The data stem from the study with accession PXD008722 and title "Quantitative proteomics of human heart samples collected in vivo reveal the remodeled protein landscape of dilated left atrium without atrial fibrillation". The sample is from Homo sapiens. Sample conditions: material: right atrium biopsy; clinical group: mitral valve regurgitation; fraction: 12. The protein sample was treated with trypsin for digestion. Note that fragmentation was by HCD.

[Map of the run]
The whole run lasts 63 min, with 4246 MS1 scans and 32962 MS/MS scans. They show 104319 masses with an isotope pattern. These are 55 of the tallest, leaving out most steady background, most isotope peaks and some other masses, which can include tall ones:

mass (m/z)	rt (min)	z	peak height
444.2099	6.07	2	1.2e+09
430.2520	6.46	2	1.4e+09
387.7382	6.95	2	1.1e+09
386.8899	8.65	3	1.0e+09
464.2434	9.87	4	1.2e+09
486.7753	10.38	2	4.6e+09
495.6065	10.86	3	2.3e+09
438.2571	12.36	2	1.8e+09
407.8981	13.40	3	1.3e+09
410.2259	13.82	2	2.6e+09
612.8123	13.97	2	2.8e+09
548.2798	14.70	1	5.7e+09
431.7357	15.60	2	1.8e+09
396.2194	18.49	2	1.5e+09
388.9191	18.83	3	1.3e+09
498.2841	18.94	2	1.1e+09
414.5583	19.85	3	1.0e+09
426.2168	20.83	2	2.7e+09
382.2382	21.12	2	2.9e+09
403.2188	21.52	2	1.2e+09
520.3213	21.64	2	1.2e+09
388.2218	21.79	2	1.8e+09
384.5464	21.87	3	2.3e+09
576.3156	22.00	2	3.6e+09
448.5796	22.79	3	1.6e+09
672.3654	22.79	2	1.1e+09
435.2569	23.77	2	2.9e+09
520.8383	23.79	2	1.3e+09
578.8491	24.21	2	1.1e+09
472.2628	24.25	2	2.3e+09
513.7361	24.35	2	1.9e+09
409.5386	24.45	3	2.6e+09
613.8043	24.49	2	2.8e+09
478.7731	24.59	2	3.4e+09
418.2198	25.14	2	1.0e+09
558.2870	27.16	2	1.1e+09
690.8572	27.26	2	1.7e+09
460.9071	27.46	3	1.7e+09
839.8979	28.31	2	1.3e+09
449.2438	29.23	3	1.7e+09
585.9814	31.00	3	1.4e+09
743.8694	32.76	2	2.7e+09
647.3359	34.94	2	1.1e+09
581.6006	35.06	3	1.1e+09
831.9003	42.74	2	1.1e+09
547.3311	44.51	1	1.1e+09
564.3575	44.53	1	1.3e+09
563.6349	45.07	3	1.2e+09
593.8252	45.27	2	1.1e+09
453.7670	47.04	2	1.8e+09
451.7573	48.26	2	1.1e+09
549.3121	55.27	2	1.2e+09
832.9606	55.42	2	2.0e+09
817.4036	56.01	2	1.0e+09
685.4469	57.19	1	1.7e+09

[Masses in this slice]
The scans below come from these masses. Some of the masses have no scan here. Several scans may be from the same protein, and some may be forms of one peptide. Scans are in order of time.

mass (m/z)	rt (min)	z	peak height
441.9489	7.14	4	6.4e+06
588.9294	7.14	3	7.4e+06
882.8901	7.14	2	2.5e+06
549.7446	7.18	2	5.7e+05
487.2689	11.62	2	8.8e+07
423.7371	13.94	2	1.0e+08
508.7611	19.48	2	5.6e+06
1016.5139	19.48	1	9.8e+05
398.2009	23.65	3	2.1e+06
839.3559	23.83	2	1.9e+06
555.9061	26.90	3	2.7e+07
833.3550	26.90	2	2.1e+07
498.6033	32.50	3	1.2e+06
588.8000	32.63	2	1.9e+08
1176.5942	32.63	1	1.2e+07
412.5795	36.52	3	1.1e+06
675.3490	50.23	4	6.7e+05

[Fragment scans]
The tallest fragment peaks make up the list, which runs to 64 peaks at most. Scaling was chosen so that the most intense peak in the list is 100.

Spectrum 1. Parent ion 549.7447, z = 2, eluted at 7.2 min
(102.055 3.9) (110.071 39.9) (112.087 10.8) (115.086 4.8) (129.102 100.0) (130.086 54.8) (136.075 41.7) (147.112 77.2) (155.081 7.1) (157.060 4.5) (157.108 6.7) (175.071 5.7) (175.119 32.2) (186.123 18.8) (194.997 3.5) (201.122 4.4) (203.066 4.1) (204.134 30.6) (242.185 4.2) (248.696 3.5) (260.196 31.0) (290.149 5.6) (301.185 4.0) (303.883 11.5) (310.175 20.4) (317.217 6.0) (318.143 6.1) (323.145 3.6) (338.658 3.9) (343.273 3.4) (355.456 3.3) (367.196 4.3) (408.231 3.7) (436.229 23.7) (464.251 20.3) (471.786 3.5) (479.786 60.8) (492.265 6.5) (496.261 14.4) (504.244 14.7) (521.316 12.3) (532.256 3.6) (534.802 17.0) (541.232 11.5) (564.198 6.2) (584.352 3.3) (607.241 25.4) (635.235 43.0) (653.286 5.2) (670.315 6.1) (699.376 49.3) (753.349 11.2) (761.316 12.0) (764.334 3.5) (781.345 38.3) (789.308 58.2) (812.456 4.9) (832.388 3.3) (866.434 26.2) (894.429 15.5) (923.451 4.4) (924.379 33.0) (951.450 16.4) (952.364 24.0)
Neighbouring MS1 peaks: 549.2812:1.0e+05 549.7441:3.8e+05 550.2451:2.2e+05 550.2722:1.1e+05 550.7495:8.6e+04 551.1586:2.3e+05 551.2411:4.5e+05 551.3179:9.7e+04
Candidate: RC(cam)SC(cam)APGYK, probability 0.99
Fragment matches: 129.10 (y1-H2O), 147.11 (y1), 789.31 (b7), 130.09 (y1-NH3), 635.24 (b5), 136.08 (imm Y), 924.38 (a8), 607.24 (a5), 952.36 (b8), 310.18 (y2), 464.25 (y4), 761.32 (a7), 541.23 (prec-NH3^2), 112.09 (imm R-NH3), 564.20 (b4), 318.14 (PGY internal), 367.20 (y3), 764.33 (y7-H2O)

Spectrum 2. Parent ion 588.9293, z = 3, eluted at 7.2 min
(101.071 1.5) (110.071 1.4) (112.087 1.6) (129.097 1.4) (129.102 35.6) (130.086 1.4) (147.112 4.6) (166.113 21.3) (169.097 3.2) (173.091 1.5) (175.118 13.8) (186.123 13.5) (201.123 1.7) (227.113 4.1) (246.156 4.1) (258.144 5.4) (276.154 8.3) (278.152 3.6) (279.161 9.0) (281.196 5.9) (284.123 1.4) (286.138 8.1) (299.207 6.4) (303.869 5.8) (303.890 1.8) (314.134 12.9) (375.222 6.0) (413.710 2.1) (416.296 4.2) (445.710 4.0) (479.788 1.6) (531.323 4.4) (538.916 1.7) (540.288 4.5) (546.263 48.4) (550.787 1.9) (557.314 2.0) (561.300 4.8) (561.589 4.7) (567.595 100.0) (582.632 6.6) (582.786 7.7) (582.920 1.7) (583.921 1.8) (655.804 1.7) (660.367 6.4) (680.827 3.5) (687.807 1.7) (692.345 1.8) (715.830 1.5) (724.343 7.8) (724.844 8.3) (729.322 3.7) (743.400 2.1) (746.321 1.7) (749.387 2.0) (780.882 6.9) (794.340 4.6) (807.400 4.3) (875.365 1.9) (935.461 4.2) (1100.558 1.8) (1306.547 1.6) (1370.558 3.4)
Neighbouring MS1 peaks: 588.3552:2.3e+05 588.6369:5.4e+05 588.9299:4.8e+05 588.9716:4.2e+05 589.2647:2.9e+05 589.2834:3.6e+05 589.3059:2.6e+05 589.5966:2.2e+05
Candidate: SRM(ox)GPSGGEGM(ox)EPERR, probability 0.90
Fragment matches: 567.60 (prec-CH4SO^3), 166.11 (y2^2), 175.12 (y1), 279.16 (y4^2), 540.29 (y4-NH3), 227.11 (b2-NH3), 445.71 (y7^2), 1370.56 (b14-CH4SO), 413.71 (y7-CH4SO^2), 557.31 (y4), 875.37 (b9), 655.80 (y13-CH4SO^2), 582.92 (prec-H2O^3), 746.32 (b8), 687.81 (y13^2), 112.09 (imm R-NH3)

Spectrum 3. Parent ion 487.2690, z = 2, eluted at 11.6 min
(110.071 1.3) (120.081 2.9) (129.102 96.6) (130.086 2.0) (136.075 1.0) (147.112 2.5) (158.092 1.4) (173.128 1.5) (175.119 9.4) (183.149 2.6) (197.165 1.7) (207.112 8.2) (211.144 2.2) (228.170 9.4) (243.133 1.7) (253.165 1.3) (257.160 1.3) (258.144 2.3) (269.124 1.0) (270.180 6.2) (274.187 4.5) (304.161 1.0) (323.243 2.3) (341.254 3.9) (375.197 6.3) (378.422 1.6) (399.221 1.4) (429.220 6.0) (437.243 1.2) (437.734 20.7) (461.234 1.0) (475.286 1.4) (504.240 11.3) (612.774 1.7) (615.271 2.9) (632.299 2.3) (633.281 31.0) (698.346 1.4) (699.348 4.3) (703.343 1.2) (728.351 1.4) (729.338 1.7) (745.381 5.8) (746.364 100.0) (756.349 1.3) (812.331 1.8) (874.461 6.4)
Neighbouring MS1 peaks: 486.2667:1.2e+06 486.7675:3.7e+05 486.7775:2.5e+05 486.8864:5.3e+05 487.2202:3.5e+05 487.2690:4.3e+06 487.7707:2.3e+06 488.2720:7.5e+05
Candidate: KVLEAEER, probability 0.75
Fragment matches: 746.36 (y6), 633.28 (y5), 504.24 (y4), 175.12 (y1), 228.17 (b2), 341.25 (b3), 615.27 (y5-H2O), 323.24 (b3-H2O), 211.14 (b2-NH3), 729.34 (y6-NH3), 243.13 (LE internal), 158.09 (y1-NH3), 728.35 (y6-H2O), 304.16 (y2)

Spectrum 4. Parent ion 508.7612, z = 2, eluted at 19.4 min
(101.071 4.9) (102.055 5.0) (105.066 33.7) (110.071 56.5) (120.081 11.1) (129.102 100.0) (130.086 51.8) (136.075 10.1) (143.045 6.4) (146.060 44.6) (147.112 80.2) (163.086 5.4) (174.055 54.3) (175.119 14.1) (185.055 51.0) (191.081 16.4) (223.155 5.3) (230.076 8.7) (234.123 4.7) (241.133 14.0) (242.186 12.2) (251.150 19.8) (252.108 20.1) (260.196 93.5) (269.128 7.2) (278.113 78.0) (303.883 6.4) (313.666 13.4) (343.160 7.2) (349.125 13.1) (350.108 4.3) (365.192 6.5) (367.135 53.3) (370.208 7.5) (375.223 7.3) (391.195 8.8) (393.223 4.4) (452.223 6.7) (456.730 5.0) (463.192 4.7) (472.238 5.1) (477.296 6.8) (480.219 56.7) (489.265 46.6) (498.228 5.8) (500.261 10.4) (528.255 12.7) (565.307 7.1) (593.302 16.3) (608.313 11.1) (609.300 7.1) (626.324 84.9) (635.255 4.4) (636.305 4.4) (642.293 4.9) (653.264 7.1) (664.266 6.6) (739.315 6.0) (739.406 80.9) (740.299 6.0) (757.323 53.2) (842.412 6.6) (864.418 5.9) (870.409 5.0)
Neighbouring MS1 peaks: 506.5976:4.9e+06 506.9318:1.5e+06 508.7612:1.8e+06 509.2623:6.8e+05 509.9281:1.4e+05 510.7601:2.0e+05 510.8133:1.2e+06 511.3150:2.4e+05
Candidate: SW(kyn)LHNDLK, probability 0.90
Fragment matches: 129.10 (y1-H2O), 260.20 (y2), 626.32 (y5), 739.41 (y6), 147.11 (y1), 278.11 (b2), 480.22 (LHND internal), 110.07 (imm H), 367.14 (HND internal), 757.32 (b6), 130.09 (y1-NH3), 489.27 (y4), 252.11 (HN internal), 251.15 (LH internal), 313.67 (y5^2), 528.26 (b4), 242.19 (y2-H2O), 608.31 (y5-H2O), 500.26 (a4), 391.20 (b3), 230.08 (ND internal), 370.21 (y6^2), 375.22 (y3), 343.16 (NDL internal), 609.30 (y5-NH3), 842.41 (a7), 365.19 (LHN internal), 739.32 (b6-H2O), 740.30 (b6-NH3), 223.16 (LH-CO internal), 472.24 (y4-NH3), 870.41 (b7), 456.73 (y7-NH3^2), 642.29 (b5)

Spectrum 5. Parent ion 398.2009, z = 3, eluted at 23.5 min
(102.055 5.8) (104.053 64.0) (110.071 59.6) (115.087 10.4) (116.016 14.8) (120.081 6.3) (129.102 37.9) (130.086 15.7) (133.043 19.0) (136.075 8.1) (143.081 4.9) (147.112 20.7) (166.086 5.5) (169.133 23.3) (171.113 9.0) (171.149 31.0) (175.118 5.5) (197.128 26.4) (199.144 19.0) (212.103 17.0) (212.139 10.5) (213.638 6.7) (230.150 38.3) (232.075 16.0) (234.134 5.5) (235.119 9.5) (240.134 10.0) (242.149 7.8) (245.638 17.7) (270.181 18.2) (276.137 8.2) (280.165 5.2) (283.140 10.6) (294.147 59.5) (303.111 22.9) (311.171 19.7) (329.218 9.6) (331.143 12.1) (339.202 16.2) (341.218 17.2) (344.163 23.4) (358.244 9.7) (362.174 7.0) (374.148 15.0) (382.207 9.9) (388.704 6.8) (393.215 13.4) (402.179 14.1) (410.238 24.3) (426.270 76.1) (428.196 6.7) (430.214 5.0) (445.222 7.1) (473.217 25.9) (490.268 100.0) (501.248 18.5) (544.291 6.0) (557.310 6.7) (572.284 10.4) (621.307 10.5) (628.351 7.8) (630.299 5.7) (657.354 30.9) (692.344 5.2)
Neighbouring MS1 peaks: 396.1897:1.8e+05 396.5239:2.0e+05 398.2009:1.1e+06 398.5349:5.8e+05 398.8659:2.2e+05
Candidate: VVAAC(cam)AMPVM(ox)K, probability 0.99
Fragment matches: 490.27 (y4), 426.27 (y4-CH4SO), 104.05 (imm M), 294.15 (y2), 230.15 (y2-CH4SO), 129.10 (y1-H2O), 171.15 (a2), 344.16 (PVM(ox) internal), 303.11 (AAC(cam) internal), 147.11 (y1), 199.14 (b2), 133.04 (imm C(cam)), 501.25 (b5), 270.18 (b3), 245.64 (y4^2), 341.22 (b4), 130.09 (y1-NH3), 374.15 (AAC(cam)A internal), 402.18 (VAAC(cam) internal), 393.22 (y3), 621.31 (y5), 572.28 (b6), 329.22 (y3-CH4SO), 276.14 (y2-H2O), 628.35 (y6-CH4SO), 242.15 (VAA internal), 557.31 (y5-CH4SO), 213.64 (y4-CH4SO^2), 544.29 (a6), 692.34 (y6)

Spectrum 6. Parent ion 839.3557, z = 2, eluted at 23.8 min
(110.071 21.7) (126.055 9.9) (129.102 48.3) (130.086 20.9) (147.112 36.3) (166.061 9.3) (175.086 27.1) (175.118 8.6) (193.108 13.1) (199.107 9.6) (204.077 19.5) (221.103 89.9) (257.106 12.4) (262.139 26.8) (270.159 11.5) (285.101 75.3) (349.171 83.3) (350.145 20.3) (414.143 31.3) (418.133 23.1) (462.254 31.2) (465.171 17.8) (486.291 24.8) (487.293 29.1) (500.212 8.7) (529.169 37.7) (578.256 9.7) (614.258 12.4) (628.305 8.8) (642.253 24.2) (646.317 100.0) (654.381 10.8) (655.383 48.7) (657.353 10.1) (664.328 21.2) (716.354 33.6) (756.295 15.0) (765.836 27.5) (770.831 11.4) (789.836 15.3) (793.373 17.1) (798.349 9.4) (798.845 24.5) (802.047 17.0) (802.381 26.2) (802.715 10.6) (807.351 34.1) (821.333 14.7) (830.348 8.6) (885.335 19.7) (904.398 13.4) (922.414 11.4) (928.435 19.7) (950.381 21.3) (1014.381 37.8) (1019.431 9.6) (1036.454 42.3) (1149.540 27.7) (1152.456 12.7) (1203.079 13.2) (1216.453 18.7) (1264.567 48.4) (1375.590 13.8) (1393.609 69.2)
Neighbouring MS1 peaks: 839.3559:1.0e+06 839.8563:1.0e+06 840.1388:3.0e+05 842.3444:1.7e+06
Candidate: M(ox)HEDINEEW(ox)ISDK, probability 0.90
Fragment matches: 646.32 (y5-H2O), 221.10 (b2-CH4SO), 349.17 (y3), 285.10 (b2), 1393.61 (y11), 1264.57 (y10), 129.10 (y1-H2O), 1036.45 (y8), 1014.38 (b8), 529.17 (b4), 147.11 (y1), 807.35 (prec-CH4SO^2), 414.14 (b3), 462.25 (y4), 1149.54 (y9), 765.84 (y12^2), 262.14 (y2), 642.25 (b5), 110.07 (imm H), 950.38 (b8-CH4SO), 664.33 (y5), 130.09 (y1-NH3), 350.15 (b3-CH4SO), 885.34 (b7), 1216.45 (b9), 465.17 (b4-CH4SO), 793.37 (y6), 756.30 (b6), 1375.59 (y11-H2O), 904.40 (y7-H2O), 1152.46 (b9-CH4SO), 257.11 (a2), 614.26 (a5), 922.41 (y7), 578.26 (b5-CH4SO), 1019.43 (y8-NH3), 830.35 (prec-H2O^2)

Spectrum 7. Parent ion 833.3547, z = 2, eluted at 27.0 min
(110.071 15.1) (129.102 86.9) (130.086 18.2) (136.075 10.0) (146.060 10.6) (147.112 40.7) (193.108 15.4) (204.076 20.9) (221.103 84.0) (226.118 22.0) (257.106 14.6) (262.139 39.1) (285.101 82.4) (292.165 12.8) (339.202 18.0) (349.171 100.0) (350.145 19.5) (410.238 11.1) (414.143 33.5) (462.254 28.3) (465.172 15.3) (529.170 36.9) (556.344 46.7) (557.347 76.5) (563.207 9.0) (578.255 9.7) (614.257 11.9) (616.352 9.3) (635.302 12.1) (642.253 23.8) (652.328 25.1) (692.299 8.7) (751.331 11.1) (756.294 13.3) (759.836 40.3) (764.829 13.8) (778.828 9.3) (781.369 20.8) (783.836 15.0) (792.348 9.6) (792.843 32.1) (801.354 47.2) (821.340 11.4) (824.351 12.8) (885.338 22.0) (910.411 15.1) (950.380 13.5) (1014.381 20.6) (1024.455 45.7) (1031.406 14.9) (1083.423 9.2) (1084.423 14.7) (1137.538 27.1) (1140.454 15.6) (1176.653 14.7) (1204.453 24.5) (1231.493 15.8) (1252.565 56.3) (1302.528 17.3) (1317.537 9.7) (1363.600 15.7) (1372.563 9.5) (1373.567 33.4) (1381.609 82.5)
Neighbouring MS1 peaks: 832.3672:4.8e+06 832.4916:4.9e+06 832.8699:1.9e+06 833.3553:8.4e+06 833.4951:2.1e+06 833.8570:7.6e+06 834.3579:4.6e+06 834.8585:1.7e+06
Relative to scan 6, this peptide measures about 12.00 Da lighter. Recurring here: scan 6's b5, b6, b7, b8, y1, y2, y3 and y4. Moved by the same mass: that scan's b9 to 1204.45, y5 to 652.33, y6 to 781.37, y7 to 910.41, y8 to 1024.46.
Candidate: M(ox)HEDINEEW(kyn)ISDK, probability 0.90
Fragment matches: 349.17 (y3), 129.10 (y1-H2O), 221.10 (b2-CH4SO), 1381.61 (y11), 285.10 (b2), 1252.57 (y10), 801.35 (prec-CH4SO^2), 1024.46 (y8), 147.11 (y1), 759.84 (y12^2), 262.14 (y2), 529.17 (b4), 414.14 (b3), 462.25 (y4), 1137.54 (y9), 652.33 (y5), 1204.45 (b9), 642.25 (b5), 885.34 (b7), 781.37 (y6), 1014.38 (b8), 350.15 (b3-CH4SO), 130.09 (y1-NH3), 1363.60 (y11-H2O), 1140.45 (b9-CH4SO), 465.17 (b4-CH4SO), 910.41 (y7), 110.07 (imm H), 257.11 (a2), 950.38 (b8-CH4SO), 756.29 (b6), 824.35 (prec-H2O^2), 635.30 (y5-NH3), 614.26 (a5), 821.34 (b7-CH4SO), 1317.54 (b10), 578.26 (b5-CH4SO), 563.21 (NEEW(kyn) internal), 692.30 (b6-CH4SO)

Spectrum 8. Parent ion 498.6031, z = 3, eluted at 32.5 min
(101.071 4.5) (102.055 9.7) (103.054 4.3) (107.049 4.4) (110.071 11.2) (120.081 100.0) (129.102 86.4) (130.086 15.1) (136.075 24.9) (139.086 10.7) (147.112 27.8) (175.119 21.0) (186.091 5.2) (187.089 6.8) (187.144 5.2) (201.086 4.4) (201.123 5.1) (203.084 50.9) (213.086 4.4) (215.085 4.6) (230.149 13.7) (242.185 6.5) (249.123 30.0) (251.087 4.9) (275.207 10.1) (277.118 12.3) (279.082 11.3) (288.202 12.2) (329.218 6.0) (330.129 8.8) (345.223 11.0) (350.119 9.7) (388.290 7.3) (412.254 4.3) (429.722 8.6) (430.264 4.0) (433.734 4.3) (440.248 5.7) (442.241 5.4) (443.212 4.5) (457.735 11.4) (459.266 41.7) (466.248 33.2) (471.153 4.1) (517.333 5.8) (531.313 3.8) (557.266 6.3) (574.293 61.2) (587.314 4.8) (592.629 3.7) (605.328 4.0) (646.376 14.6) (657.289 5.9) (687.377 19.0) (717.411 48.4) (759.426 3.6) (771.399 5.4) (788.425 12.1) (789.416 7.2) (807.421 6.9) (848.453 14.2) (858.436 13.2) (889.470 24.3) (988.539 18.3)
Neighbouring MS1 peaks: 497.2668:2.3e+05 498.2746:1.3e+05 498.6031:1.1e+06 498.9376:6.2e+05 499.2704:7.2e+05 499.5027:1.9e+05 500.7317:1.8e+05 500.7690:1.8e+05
Candidate: FETKVTTLDNGLR, probability 0.99
Fragment matches: 120.08 (imm F), 574.29 (y5), 459.27 (y4), 249.12 (a2), 889.47 (y8), 175.12 (y1), 687.38 (y6), 988.54 (y9), 230.15 (TK internal), 277.12 (b2), 288.20 (y2), 788.43 (y7), 345.22 (y3), 102.06 (imm E), 789.42 (b7-H2O), 807.42 (b7), 557.27 (y5-NH3), 329.22 (TKV internal), 442.24 (y4-NH3), 771.40 (y7-NH3), 201.12 (VT internal), 587.31 (b5-H2O), 605.33 (b5), 430.26 (TKVT internal)

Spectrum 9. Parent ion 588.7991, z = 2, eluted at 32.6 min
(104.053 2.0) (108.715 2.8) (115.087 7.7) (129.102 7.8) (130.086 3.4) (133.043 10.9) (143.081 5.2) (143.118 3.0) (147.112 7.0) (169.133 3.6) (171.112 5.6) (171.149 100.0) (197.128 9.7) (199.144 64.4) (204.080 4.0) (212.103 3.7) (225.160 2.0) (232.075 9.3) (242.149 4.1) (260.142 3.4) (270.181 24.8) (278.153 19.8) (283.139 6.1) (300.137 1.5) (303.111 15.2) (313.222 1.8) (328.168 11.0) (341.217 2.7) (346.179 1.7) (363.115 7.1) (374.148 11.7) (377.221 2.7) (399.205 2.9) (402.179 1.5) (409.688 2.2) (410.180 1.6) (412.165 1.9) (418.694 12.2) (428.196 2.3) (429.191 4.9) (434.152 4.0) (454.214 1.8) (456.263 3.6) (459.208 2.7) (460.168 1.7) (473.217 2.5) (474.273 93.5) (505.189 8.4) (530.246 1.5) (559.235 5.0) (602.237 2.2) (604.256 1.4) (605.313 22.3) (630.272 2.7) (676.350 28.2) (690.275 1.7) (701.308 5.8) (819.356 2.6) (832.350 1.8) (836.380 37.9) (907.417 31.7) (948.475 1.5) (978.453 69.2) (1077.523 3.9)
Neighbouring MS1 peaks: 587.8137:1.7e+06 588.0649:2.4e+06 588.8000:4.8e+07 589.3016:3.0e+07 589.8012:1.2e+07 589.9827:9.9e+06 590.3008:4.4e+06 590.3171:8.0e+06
Compared with scan 5, the neutral mass is about 16.00 Da lighter. Shared peaks include scan 5's b2, b3, b4 and y1. Moved by the same mass: scan 5's y2 to 278.15, y3 to 377.22, y4 to 474.27, y5 to 605.31, y6 to 676.35.
Candidate: VVAAC(cam)AMPVMK, probability 0.99
Fragment matches: 171.15 (a2), 474.27 (y4), 978.45 (y9), 199.14 (b2), 836.38 (y7), 907.42 (y8), 676.35 (y6), 270.18 (b3), 605.31 (y5), 278.15 (y2), 303.11 (AAC(cam) internal), 418.69 (y7^2), 374.15 (AAC(cam)A internal), 328.17 (MPV internal), 133.04 (imm C(cam)), 197.13 (PV internal), 232.08 (AC(cam) internal), 129.10 (y1-H2O), 115.09 (AA-CO internal), 363.12 (C(cam)AM internal), 147.11 (y1), 171.11 (VA internal), 143.08 (AA internal), 242.15 (VAA internal), 204.08 (AC(cam)-CO internal), 434.15 (AC(cam)AM internal), 1077.52 (y10), 456.26 (y4-H2O), 169.13 (PV-CO internal), 130.09 (y1-NH3), 260.14 (y2-H2O), 143.12 (VA-CO internal), 399.21 (AMPV internal), 377.22 (y3), 341.22 (b4), 459.21 (MPVM internal), 819.36 (y7-NH3), 104.05 (imm M), 313.22 (a4), 454.21 (y8^2), 460.17 (C(cam)AMP internal), 410.18 (y7-NH3^2), 402.18 (VAAC(cam) internal), 300.14 (AMP internal)

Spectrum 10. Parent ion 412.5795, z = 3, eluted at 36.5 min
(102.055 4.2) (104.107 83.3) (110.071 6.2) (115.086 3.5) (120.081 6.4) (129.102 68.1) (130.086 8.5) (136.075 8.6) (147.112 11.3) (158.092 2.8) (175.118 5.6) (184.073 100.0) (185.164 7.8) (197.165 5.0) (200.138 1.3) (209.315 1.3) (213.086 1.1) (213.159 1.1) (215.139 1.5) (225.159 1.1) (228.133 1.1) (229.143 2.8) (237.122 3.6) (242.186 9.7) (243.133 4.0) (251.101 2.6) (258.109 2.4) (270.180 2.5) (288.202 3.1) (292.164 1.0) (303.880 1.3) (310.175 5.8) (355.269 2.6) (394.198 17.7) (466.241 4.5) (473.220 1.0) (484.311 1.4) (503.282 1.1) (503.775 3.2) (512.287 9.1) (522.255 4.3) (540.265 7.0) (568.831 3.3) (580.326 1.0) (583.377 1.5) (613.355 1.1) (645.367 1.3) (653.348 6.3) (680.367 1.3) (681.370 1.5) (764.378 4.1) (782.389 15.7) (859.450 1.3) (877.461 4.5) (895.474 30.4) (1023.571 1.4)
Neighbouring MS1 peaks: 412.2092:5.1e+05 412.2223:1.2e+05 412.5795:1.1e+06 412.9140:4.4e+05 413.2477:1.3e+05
Candidate: VLKIELETYK, probability 0.99
Fragment matches: 129.10 (y1-H2O), 895.47 (y7), 394.20 (y3-NH3), 782.39 (y6), 147.11 (y1), 512.29 (y8^2), 136.08 (imm Y), 130.09 (y1-NH3), 185.16 (a2), 540.27 (y4), 653.35 (y5), 310.18 (y2), 877.46 (y7-H2O), 522.26 (y4-H2O), 102.06 (imm E), 764.38 (y6-H2O), 568.83 (y9^2), 503.78 (y8-NH3^2), 355.27 (LKI internal), 583.38 (b5), 484.31 (LKIE internal), 1023.57 (y8), 213.16 (b2), 503.28 (y8-H2O^2), 473.22 (ELET internal), 292.16 (y2-H2O)

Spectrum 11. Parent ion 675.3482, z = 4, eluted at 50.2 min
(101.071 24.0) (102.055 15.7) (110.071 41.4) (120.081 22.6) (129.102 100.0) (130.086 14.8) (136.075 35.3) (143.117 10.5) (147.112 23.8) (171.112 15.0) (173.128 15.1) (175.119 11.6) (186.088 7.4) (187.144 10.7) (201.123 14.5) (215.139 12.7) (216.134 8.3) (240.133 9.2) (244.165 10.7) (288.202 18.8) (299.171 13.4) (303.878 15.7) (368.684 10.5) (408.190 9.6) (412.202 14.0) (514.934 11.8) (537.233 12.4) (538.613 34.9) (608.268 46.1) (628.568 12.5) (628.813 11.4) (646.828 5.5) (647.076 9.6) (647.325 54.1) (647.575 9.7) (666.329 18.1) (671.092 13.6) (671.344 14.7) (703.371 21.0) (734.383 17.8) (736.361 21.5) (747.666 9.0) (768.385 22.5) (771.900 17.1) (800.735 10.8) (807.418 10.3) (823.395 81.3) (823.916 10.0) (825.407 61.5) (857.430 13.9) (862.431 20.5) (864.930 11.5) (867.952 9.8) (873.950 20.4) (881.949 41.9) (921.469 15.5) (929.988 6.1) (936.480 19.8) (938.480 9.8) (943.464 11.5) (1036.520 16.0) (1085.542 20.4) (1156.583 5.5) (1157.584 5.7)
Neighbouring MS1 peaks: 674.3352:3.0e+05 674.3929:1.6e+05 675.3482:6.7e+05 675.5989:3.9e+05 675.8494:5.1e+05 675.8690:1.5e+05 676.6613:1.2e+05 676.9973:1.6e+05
Candidate: LGQAEKTELDAHLENLLSKAEC(cam)TK, probability 0.99
Fragment matches: 129.10 (y1-H2O), 823.40 (y7), 825.41 (b15^2), 647.33 (b12^2), 608.27 (y5), 881.95 (b16^2), 110.07 (imm H), 538.61 (y14^3), 101.07 (imm Q), 147.11 (y1), 768.39 (b14^2), 736.36 (y6), 703.37 (y12^2), 862.43 (y23^3), 1085.54 (b10), 936.48 (y8), 771.90 (y13^2), 1036.52 (y18^2), 102.06 (imm E), 921.47 (y16^2), 173.13 (LS-CO internal), 171.11 (b2), 130.09 (y1-NH3), 671.34 (prec-NH3^4 M+1), 201.12 (LS internal), 412.20 (y7^2), 857.43 (b8), 671.09 (prec-NH3^4), 299.17 (b3), 537.23 (y4), 514.93 (y13^3), 864.93 (y15^2), 800.74 (y21^3), 368.68 (y6^2), 143.12 (a2), 807.42 (y14^2), 647.08 (y23^4), 408.19 (y3), 216.13 (SK internal), 186.09 (GQ internal), 1157.58 (b11 M+1), 646.83 (y11^2), 1156.58 (b11)

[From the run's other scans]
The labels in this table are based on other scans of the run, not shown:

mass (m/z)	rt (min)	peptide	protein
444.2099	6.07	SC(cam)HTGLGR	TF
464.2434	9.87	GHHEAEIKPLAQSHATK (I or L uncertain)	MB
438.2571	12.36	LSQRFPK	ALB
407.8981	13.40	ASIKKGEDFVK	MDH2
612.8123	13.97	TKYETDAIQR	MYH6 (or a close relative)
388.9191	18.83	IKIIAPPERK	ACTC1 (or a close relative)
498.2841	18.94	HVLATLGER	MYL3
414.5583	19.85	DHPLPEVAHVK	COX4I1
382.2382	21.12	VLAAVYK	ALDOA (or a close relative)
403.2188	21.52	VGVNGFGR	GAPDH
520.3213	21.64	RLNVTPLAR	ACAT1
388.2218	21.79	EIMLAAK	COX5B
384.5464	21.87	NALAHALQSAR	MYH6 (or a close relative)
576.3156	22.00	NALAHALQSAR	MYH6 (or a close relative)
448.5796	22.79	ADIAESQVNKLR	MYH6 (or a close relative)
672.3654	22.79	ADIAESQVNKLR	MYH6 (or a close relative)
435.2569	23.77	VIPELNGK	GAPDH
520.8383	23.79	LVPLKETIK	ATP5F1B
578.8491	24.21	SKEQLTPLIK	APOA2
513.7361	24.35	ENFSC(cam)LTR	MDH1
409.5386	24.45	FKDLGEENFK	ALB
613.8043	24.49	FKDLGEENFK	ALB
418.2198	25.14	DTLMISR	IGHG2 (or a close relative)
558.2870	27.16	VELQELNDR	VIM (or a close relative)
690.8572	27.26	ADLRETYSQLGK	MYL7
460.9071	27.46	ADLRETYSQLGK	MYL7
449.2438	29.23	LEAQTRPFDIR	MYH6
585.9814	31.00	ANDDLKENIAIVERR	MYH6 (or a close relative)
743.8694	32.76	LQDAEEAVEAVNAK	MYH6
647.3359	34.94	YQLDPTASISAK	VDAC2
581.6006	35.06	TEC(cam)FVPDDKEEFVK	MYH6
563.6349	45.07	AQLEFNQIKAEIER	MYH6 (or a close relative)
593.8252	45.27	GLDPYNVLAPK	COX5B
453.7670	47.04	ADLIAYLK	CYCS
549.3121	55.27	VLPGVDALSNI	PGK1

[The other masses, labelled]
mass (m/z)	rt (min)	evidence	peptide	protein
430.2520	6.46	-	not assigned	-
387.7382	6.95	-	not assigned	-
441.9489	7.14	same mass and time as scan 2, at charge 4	SRM(ox)GPSGGEGM(ox)EPERR	LASP1
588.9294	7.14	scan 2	SRM(ox)GPSGGEGM(ox)EPERR	LASP1
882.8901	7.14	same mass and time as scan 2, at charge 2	SRM(ox)GPSGGEGM(ox)EPERR	LASP1
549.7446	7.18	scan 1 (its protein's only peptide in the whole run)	RC(cam)SC(cam)APGYK	PROC (rests on one peptide)
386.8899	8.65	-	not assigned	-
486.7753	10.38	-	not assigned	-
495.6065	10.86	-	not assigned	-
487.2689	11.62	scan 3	KVLEAEER (uncertain)	-
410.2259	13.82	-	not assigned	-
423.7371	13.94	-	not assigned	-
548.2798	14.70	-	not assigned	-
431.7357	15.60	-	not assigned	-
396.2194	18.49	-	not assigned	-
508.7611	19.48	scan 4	SW(kyn)LHNDLK	NDUFS1
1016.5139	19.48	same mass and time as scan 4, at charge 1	SW(kyn)LHNDLK	NDUFS1
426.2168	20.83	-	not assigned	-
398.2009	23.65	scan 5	VVAAC(cam)AMPVM(ox)K	NDUFS1
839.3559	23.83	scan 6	M(ox)HEDINEEW(ox)ISDK	NDUFS1
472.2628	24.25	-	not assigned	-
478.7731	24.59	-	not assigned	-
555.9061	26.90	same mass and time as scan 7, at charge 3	M(ox)HEDINEEW(kyn)ISDK	NDUFS1
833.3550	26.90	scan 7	M(ox)HEDINEEW(kyn)ISDK	NDUFS1
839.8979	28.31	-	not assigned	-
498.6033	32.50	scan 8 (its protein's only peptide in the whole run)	FETKVTTLDNGLR	PMPCA (rests on one peptide)
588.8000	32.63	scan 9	VVAAC(cam)AMPVMK	NDUFS1
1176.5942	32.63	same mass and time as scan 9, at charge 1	VVAAC(cam)AMPVMK	NDUFS1
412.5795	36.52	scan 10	VLKIELETYK	CCDC6
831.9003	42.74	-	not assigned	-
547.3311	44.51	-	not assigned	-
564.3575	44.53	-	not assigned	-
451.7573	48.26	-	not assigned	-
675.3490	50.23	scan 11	LGQAEKTELDAHLENLLSKAEC(cam)TK	SH3GLB1
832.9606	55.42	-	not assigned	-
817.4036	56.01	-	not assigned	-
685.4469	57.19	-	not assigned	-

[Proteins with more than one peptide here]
- Scans 4, 5, 6, 7 and 9: 3 peptides of NADH-ubiquinone oxidoreductase 75 kDa subunit, mitochondrial (NDUFS1, P28331). These scans cover residues 88-98, 277-289 and 421-428 of its 727 residues.